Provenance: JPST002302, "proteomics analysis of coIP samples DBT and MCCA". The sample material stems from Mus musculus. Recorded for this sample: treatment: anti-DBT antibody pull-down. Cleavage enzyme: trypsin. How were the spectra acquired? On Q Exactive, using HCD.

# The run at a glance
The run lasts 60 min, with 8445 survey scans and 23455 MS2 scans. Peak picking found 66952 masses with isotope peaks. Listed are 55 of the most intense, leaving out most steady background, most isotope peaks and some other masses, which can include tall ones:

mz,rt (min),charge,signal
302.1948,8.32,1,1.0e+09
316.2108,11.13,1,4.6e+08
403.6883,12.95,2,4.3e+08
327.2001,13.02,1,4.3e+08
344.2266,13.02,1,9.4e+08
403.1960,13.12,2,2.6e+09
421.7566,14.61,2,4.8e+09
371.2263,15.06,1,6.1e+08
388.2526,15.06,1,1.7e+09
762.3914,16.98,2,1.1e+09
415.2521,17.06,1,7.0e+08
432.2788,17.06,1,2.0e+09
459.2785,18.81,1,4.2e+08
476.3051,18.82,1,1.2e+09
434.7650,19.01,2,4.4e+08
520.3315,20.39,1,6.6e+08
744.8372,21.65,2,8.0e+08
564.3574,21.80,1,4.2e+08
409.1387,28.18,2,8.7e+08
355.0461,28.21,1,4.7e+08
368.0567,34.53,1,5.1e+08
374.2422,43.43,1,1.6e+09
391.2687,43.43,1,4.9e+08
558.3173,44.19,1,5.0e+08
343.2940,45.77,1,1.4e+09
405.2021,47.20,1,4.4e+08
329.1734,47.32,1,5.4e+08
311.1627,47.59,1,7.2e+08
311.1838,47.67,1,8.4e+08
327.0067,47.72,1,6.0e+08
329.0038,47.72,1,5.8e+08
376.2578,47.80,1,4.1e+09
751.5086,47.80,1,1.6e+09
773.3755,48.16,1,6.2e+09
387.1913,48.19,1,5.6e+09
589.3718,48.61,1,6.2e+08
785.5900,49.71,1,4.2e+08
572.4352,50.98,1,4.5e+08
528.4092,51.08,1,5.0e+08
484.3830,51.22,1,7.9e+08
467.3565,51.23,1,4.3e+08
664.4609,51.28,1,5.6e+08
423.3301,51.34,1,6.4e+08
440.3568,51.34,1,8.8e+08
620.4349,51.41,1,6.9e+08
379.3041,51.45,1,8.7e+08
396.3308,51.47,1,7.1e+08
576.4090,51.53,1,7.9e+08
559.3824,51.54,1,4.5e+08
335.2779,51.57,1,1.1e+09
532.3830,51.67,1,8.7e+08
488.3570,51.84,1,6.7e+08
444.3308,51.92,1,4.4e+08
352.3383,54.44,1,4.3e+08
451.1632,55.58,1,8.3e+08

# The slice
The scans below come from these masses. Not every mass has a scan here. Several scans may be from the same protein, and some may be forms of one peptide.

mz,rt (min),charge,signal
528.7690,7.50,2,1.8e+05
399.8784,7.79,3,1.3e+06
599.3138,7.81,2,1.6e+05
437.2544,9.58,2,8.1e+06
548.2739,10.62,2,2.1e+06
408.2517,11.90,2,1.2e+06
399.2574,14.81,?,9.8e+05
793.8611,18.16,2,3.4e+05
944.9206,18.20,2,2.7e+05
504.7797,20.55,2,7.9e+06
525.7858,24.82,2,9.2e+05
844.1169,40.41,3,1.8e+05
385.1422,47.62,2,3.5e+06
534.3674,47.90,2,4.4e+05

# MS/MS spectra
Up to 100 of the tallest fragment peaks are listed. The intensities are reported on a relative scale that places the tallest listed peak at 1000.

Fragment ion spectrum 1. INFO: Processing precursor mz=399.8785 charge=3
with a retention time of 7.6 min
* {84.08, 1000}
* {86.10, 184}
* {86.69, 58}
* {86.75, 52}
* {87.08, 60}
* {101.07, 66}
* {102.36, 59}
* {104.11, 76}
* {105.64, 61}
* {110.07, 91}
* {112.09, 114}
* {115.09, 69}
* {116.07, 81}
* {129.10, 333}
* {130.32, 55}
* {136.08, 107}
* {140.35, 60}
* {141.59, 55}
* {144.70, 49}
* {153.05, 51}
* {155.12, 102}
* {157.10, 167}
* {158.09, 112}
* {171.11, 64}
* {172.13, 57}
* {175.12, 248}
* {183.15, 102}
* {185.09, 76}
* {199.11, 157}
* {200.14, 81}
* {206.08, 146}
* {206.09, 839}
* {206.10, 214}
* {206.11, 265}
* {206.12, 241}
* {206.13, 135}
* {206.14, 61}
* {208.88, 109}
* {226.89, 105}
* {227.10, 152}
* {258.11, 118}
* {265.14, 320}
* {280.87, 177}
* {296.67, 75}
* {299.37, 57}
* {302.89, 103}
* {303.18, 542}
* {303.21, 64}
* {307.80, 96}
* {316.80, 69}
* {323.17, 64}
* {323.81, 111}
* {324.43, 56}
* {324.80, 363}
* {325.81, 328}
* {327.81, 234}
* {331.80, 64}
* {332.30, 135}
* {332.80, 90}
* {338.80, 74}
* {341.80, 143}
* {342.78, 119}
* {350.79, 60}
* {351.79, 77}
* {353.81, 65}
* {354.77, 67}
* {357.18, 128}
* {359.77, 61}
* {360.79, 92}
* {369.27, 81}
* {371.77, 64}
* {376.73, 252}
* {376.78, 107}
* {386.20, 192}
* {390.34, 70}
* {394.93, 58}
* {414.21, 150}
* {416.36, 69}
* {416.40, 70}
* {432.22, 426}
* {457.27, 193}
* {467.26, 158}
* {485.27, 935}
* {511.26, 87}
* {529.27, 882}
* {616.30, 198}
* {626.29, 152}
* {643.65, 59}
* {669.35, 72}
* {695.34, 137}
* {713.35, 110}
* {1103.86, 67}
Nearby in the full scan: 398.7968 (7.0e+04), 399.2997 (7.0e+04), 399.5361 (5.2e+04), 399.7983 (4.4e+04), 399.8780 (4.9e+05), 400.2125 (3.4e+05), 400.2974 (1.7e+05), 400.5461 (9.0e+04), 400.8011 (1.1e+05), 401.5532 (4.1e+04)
Peak labels: y1 +R = 175.12 | y3 +AG = 303.18 | y4 +E = 432.22 | y5 +P = 529.27 | y5^2 = 265.14 | y6 +S = 616.30 | y7 +P = 713.35 | b2 +KA = 200.14 | b4 +GE = 386.20 | b5 +V = 485.27 | b7 +PS = 669.35 | y1-NH3 = 158.09 | y4-H2O = 414.21 | y5-H2O = 511.26 | y7-H2O = 695.34 | b4-NH3^2 = 185.09 | b5-H2O = 467.26 | a5 = 457.27 | AGE internal = 258.11 | AGEV internal = 357.18 | immonium K-NH3 = 84.08 | immonium R-NH3 = 112.09
Leading candidate: KAGEVPSPEAGR - very high

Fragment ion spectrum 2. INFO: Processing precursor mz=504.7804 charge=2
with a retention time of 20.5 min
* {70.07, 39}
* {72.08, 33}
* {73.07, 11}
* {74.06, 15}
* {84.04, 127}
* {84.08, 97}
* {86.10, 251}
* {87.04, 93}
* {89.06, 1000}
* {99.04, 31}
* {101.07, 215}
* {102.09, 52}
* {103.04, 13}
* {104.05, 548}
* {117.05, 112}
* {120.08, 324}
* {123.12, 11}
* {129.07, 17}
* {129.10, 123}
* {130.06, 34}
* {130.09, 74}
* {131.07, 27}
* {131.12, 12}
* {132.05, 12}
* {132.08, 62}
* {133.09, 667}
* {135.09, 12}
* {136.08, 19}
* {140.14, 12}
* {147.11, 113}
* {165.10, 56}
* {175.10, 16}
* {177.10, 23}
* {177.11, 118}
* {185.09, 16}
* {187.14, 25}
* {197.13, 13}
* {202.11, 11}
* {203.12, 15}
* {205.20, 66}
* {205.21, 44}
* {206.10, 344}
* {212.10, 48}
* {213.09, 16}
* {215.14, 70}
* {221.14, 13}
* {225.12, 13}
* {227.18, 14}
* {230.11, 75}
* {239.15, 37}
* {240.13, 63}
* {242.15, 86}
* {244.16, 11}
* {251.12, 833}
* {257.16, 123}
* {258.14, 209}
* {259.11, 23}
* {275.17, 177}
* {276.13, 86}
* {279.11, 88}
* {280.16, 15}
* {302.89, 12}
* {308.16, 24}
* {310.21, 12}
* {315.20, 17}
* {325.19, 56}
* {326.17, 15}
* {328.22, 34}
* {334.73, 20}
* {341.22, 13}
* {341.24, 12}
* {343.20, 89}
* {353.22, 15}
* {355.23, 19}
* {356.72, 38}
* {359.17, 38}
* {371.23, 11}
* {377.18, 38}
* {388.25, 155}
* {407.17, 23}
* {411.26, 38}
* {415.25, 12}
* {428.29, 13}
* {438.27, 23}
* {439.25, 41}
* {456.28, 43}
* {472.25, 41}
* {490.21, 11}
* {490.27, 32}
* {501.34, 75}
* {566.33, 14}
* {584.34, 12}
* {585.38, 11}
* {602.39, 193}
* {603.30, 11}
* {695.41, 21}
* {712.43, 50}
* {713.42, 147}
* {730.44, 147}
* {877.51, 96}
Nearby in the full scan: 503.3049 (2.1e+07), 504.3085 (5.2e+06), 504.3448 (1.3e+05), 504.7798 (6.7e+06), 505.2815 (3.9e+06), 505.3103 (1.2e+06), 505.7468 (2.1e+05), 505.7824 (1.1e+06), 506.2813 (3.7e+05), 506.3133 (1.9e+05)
Peak labels: y1 +K = 147.11 | y2 +Q = 275.17 | y3 +I = 388.25 | y4 +L = 501.34 | y5 +T = 602.39 | y6 +Q = 730.44 | y7 +F = 877.51 | b2 +MF = 279.11 | b3 +Q = 407.17 | y1-H2O = 129.10 | y1-NH3 = 130.09 | y2-H2O = 257.16 | y2-NH3 = 258.14 | y3-NH3 = 371.23 | y6-H2O = 712.43 | y6-NH3 = 713.42 | y6-H2O^2 = 356.72 | b4-H2O = 490.21 | b5-H2O = 603.30 | a2 = 251.12 | TL-CO internal = 187.14 | TL-H2O internal = 197.13 | QT-H2O internal = 212.10 | TL internal = 215.14 | LI internal = 227.18 | QT internal = 230.11 | IQ internal = 242.15 | FQ internal = 276.13 | TLI-H2O internal = 310.21 | QTL-H2O internal = 325.19 | TLI internal = 328.22 | QTL internal = 343.20 | LIQ internal = 355.23 | FQT-H2O internal = 359.17 | FQT internal = 377.18 | QTLI internal = 456.28 | FQTL internal = 490.27 | immonium T = 74.06 | immonium Q-NH3 = 84.04 | immonium K-NH3 = 84.08 | immonium L/I = 86.10 | immonium Q = 101.07 | immonium M = 104.05 | immonium F = 120.08
Leading candidate: MFQTLIQK - very high

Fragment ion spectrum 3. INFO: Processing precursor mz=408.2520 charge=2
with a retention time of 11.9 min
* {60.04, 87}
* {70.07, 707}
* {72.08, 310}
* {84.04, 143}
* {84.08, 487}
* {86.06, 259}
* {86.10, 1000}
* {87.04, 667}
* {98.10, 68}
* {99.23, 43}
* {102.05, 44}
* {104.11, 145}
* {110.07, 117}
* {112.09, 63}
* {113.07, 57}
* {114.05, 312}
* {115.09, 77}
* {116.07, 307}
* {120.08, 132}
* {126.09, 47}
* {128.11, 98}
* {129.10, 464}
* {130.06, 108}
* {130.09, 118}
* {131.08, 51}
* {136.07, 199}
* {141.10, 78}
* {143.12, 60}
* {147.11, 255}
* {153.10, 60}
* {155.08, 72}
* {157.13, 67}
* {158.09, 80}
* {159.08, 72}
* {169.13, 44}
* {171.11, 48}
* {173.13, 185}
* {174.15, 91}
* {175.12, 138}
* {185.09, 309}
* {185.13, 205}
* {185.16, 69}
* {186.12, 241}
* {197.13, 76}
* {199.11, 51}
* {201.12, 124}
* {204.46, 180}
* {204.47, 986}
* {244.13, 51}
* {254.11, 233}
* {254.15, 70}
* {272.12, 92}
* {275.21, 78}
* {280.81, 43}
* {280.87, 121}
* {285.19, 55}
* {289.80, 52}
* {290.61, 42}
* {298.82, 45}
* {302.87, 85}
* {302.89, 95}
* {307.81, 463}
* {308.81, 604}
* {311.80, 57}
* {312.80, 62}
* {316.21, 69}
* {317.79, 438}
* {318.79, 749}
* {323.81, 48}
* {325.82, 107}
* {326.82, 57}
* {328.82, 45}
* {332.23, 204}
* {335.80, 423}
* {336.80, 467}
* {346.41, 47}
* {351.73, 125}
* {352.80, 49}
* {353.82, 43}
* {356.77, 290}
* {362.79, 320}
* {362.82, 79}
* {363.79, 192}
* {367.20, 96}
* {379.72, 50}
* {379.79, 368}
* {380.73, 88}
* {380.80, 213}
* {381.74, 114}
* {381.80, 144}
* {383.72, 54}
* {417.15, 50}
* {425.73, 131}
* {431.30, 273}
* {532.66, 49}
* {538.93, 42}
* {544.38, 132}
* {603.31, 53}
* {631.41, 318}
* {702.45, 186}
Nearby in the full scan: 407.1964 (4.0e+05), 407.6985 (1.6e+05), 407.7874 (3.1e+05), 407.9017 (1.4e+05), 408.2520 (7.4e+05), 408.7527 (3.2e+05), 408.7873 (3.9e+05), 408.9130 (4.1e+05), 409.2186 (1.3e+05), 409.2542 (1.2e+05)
Peak labels: y1 +K = 147.11 | y2 +K = 275.21 | y3 +G = 332.23 | y4 +V = 431.30 | y5 +L = 544.38 | y6 +S = 631.41 | y6^2 = 316.21 | y7 +A = 702.45 | y7^2 = 351.73 | b1 +[Acetyl]-A = 114.05 | b2 +A = 185.09 | b3 +S = 272.12 | y1-H2O = 129.10 | y1-NH3 = 130.09 | b3-H2O = 254.11 | b4-H2O = 367.20 | a1 = 86.06 | a3 = 244.13 | VGK internal = 285.19 | immonium S = 60.04 | immonium V = 72.08 | immonium K-NH3 = 84.08 | immonium L/I = 86.10
Leading candidate: [Acetyl]-AASLVGKK - very high

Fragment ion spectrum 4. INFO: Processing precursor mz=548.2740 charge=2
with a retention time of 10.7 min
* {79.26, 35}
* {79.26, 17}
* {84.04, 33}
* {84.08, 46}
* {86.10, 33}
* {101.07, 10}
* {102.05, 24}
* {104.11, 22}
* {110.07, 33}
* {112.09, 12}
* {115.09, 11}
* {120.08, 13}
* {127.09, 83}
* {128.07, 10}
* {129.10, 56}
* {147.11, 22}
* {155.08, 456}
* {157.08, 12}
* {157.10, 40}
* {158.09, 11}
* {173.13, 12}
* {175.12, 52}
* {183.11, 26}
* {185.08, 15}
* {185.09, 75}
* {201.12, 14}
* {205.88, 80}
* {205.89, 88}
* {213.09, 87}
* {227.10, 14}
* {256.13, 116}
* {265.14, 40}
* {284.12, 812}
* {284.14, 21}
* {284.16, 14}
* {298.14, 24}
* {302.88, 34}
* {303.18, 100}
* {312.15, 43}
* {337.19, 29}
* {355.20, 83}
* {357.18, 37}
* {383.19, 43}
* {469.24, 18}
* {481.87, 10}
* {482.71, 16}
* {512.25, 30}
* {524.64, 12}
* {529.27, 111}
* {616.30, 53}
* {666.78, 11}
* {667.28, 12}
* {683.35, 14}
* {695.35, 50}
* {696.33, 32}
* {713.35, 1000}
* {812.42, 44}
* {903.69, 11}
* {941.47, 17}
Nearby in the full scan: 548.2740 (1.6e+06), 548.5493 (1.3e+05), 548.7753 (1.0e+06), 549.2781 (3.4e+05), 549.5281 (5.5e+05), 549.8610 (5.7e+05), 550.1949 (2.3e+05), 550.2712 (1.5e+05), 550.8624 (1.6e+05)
Compared with scan 1, the neutral mass is about 102.08 Da lighter. Shared peaks include scan 1's y1, y3, y5, y5^2, y6 and y7. Moved by the same mass: that scan's b4 to 284.12 (b3 here), b5 to 383.19 (b4 here).
Peak labels: y1 +R = 175.12 | y3 +AG = 303.18 | y5 +PE = 529.27 | y5^2 = 265.14 | y6 +S = 616.30 | y7 +P = 713.35 | y7^2 = 357.18 | y8 +V = 812.42 | y9 +E = 941.47 | b2 +[Delta:H(2)C(2)]-AG = 155.08 | b3 +E = 284.12 | b4 +V = 383.19 | y1-NH3 = 158.09 | y5-NH3 = 512.25 | y7-H2O = 695.35 | y7-NH3 = 696.33 | a2 = 127.09 | a3 = 256.13 | a4 = 355.20 | PS-CO internal = 157.10 | PS internal = 185.09 | PE internal = 227.10 | VPS internal = 284.16 | PEA internal = 298.14 | immonium E-H2O = 84.04 | immonium E = 102.05 | immonium R-NH3 = 112.09
Leading candidate: [Delta:H(2)C(2)]-AGEVPSPEAGR - high

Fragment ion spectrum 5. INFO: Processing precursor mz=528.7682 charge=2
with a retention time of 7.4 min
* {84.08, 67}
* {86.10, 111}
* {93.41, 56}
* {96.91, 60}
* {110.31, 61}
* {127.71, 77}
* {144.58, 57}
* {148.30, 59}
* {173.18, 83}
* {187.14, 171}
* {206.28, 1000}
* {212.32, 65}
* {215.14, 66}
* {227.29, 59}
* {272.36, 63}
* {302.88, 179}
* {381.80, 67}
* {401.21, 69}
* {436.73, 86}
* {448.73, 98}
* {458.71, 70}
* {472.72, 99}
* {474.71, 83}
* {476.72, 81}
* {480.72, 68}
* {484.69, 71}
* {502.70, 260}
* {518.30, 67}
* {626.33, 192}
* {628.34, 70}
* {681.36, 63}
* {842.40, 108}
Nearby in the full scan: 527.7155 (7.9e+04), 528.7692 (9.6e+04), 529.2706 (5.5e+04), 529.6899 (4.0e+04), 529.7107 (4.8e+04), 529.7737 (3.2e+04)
Peak labels: y3 +PQ[Deamidated]R = 401.21 | y5 +PQ = 626.33 | y7 +SE = 842.40 | b2 +LT = 215.14 | a2 = 187.14 | immonium L/I = 86.10
Leading candidate: LTSEPQPQ[Deamidated]R - low

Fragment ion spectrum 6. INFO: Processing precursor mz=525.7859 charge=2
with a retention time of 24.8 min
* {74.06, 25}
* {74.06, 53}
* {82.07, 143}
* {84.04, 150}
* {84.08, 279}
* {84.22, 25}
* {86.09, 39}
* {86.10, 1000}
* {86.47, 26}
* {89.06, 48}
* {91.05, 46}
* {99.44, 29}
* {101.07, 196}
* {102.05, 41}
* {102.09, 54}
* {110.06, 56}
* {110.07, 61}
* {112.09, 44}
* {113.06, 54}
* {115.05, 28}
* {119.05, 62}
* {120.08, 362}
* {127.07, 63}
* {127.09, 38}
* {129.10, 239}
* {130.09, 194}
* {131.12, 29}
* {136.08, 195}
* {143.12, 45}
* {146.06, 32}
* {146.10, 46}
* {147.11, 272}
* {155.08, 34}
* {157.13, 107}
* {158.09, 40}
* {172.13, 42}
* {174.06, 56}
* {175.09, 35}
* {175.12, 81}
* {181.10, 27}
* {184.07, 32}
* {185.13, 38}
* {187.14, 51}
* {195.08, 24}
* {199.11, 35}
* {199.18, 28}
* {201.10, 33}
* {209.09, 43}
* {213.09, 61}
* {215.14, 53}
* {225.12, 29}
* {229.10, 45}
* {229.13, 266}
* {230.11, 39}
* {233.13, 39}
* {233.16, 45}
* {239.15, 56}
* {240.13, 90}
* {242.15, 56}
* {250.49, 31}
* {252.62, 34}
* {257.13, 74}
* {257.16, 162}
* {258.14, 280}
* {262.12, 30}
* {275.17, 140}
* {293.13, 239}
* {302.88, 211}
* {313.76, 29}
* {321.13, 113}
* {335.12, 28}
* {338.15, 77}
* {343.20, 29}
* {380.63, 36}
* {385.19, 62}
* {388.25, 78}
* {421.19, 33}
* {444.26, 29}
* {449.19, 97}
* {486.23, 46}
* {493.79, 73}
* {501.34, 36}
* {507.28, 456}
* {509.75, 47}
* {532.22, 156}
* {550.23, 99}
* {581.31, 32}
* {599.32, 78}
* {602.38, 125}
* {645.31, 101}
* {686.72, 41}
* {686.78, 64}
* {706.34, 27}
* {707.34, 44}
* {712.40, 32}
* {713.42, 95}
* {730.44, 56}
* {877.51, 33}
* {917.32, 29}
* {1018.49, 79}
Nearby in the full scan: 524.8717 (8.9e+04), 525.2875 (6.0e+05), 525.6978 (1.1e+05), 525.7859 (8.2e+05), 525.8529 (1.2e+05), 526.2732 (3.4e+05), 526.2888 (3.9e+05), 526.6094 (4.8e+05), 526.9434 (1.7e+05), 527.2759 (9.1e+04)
Compared with scan 2, this peptide measures about 42.01 Da heavier. Recurring here: scan 2's y1, y2, y3, y4, y5, y6 and y7. Moved by the same mass: scan 2's b2 to 321.13, b3 to 449.19.
Peak labels: y1 +K = 147.11 | y2 +Q = 275.17 | y3 +I = 388.25 | y4 +L = 501.34 | y5 +T = 602.38 | y6 +Q = 730.44 | y7 +F = 877.51 | b1 +[Acetyl]-M = 174.06 | b2 +F = 321.13 | b3 +Q = 449.19 | b4 +T = 550.23 | y1-H2O = 129.10 | y1-NH3 = 130.09 | y2-H2O = 257.16 | y2-NH3 = 258.14 | y6-NH3 = 713.42 | b4-H2O = 532.22 | b5-H2O = 645.31 | a1 = 146.06 | a2 = 293.13 | a3 = 421.19 | QTL internal = 343.20 | immonium T = 74.06 | immonium Q-NH3 = 84.04 | immonium K-NH3 = 84.08 | immonium L/I = 86.10 | immonium Q = 101.07 | immonium F = 120.08
Leading candidate: [Acetyl]-MFQTLIQK - very high

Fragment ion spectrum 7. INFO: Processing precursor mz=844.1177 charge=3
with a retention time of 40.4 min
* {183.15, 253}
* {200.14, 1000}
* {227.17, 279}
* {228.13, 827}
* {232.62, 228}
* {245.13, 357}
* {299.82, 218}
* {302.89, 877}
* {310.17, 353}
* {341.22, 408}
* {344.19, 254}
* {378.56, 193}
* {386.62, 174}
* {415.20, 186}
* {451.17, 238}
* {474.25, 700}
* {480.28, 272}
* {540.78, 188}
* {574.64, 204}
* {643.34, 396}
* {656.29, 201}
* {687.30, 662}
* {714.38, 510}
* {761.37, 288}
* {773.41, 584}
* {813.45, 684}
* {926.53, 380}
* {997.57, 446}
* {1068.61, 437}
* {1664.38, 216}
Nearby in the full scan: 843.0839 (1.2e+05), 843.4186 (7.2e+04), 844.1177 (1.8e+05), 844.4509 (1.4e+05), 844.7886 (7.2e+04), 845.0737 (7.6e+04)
Peak labels: y2 +YK = 310.17 | y4 +GL = 480.28 | y5 +Y = 643.34 | y6 +A = 714.38 | y7 +V = 813.45 | y8 +I = 926.53 | y9 +A = 997.57 | y10 +A = 1068.61 | b2 +AK = 200.14 | b7 = 773.41 | PF internal = 245.13 | PFV internal = 344.19 | PIGM[Oxidation] internal = 415.20
Leading candidate: AKETPFVPIGM[Oxidation]AGFAAIVAYGLYK - high

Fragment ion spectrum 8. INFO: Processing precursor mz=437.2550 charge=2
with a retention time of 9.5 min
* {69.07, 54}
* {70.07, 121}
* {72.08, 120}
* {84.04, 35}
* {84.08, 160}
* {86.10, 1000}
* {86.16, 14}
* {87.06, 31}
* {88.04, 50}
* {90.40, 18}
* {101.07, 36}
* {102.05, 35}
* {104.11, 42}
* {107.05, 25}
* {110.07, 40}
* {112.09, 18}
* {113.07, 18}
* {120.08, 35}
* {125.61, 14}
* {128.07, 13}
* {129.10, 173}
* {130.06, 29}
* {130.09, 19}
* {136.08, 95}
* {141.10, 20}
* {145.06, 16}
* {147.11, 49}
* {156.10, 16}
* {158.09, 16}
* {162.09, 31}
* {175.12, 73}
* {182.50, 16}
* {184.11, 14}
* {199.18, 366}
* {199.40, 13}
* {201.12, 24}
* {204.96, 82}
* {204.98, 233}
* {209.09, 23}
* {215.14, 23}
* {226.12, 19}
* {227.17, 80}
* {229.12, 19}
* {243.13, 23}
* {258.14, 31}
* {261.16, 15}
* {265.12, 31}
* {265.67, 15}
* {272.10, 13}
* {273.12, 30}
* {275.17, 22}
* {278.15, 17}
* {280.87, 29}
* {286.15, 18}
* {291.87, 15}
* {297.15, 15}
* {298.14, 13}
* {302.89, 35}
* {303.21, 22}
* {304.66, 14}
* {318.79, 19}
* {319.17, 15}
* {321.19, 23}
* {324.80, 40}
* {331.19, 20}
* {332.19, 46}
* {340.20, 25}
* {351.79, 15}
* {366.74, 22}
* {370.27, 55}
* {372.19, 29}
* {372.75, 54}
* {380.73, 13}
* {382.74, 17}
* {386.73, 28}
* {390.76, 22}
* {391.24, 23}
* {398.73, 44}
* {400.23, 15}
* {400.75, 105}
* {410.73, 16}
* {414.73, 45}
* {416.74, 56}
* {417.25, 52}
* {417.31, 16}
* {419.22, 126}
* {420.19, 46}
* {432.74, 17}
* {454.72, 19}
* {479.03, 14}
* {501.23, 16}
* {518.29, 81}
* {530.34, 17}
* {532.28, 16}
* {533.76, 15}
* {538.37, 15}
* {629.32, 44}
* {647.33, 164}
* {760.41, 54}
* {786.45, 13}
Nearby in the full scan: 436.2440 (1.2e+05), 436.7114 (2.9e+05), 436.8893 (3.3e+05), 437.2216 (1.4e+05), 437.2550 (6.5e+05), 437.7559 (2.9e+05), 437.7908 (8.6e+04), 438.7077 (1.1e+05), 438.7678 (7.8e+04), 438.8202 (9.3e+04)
Peak labels: y1 +K = 147.11 | y2 +Q = 275.17 | y3 +G = 332.19 | y4 +S = 419.22 | y5 +V = 518.29 | y6 +E = 647.33 | y7 +I = 760.41 | b2 +II = 227.17 | y1-H2O = 129.10 | y1-NH3 = 130.09 | y2-NH3 = 258.14 | y6-H2O = 629.32 | a2 = 199.18 | SG internal = 145.06 | EV-CO internal = 201.12 | IE-CO internal = 215.14 | EV internal = 229.12 | IE internal = 243.13 | SGQ internal = 273.12 | VSGQ internal = 372.19 | immonium V = 72.08 | immonium E-H2O = 84.04 | immonium K-NH3 = 84.08 | immonium L/I = 86.10 | immonium Q = 101.07 | immonium E = 102.05
Leading candidate: IIEVSGQK - very high

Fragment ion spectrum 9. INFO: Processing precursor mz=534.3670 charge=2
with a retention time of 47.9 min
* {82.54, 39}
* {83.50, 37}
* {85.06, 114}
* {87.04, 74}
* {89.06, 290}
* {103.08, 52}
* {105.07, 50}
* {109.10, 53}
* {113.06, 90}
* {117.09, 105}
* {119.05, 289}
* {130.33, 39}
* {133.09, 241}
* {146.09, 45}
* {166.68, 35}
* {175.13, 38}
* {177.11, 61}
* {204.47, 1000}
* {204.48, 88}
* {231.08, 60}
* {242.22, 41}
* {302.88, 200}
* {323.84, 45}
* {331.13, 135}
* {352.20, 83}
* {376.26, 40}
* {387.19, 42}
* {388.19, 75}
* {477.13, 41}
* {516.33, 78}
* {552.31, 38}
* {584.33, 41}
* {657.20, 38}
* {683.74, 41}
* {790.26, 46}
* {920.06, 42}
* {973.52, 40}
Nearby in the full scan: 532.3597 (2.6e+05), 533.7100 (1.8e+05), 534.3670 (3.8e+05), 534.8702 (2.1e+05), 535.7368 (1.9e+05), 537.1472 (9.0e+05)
Peak labels: none
Leading candidate: no reliable match

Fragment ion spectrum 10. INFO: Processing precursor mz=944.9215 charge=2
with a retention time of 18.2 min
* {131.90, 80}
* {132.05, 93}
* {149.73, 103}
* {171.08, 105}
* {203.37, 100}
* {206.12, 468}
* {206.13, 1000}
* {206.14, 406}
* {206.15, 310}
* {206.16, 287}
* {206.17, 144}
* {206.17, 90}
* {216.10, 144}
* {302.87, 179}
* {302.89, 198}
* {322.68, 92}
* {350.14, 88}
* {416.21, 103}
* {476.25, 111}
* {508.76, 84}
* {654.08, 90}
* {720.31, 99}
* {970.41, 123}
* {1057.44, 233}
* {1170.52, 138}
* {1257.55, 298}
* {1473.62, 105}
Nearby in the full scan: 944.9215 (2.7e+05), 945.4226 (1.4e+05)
Peak labels: y5 = 476.25 | y7 +DE = 720.31 | y9 +SY = 970.41 | y10 +S = 1057.44 | y11 +L = 1170.52 | y12 +S = 1257.55 | b2-H2O = 171.08
Leading candidate: STNTDLSLSSYDEGQGSK - high

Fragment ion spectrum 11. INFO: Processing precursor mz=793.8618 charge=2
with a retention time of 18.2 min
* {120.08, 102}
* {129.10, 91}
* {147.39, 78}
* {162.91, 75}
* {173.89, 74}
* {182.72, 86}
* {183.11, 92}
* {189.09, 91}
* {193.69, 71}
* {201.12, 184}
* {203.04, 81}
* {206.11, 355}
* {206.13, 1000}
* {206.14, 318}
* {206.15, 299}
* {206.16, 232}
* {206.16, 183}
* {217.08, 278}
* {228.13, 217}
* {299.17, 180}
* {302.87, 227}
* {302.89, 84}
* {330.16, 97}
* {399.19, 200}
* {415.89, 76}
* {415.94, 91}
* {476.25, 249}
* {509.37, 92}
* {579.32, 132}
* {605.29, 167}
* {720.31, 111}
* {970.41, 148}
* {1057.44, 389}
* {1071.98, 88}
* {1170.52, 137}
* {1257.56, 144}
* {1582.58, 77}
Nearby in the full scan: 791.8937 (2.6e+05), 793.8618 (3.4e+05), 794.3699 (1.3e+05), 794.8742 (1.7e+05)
Compared with scan 10, the neutral mass is about 302.12 Da lighter. Shared peaks include scan 10's y5, y7, y9, y10, y11 and y12.
Peak labels: y5 = 476.25 | y6 +E = 605.29 | y7 +D = 720.31 | y9 +SY = 970.41 | y10 +S = 1057.44 | y11 +L = 1170.52 | y12 +S = 1257.56 | b2 +TD = 217.08 | b3 +L = 330.16 | y1-H2O = 129.10 | b4-H2O = 399.19 | a2 = 189.09
Leading candidate: TDLSLSSYDEGQGSK - very high

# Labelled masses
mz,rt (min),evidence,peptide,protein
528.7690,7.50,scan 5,LTSEPQPQ[Deamidated]R (only a guess),"Rab14, if the peptide is right"
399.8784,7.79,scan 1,KAGEVPSPEAGR,Mtfp1
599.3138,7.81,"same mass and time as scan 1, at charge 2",KAGEVPSPEAGR,Mtfp1
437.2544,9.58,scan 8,IIEVSGQK,Rab14
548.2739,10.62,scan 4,[Delta:H(2)C(2)]-AGEVPSPEAGR,Mtfp1
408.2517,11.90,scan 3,[Acetyl]-AASLVGKK,Itpa
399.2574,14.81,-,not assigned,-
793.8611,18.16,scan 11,TDLSLSSYDEGQGSK,Higd1a
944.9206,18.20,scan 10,STNTDLSLSSYDEGQGSK,Higd1a
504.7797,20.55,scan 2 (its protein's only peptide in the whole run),MFQTLIQK,Atp5mj (rests on one peptide)
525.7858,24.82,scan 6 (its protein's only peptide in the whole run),[Acetyl]-MFQTLIQK,Atp5mj (rests on one peptide)
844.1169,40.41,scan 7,AKETPFVPIGM[Oxidation]AGFAAIVAYGLYK,Higd1a
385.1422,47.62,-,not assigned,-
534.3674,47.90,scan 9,not assigned,-

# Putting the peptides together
- Scans 1 and 4: 2 peptides of Mitochondrial fission process protein 1 (Mtfp1, Q9CRB8). These scans cover residues 62-73 of its 166 residues.
- Scans 7, 10 and 11: 3 peptides of HIG1 domain family member 1A, mitochondrial (Higd1a, Q9JLR9). These scans cover residues 2-19 and 24-47 of its 95 residues.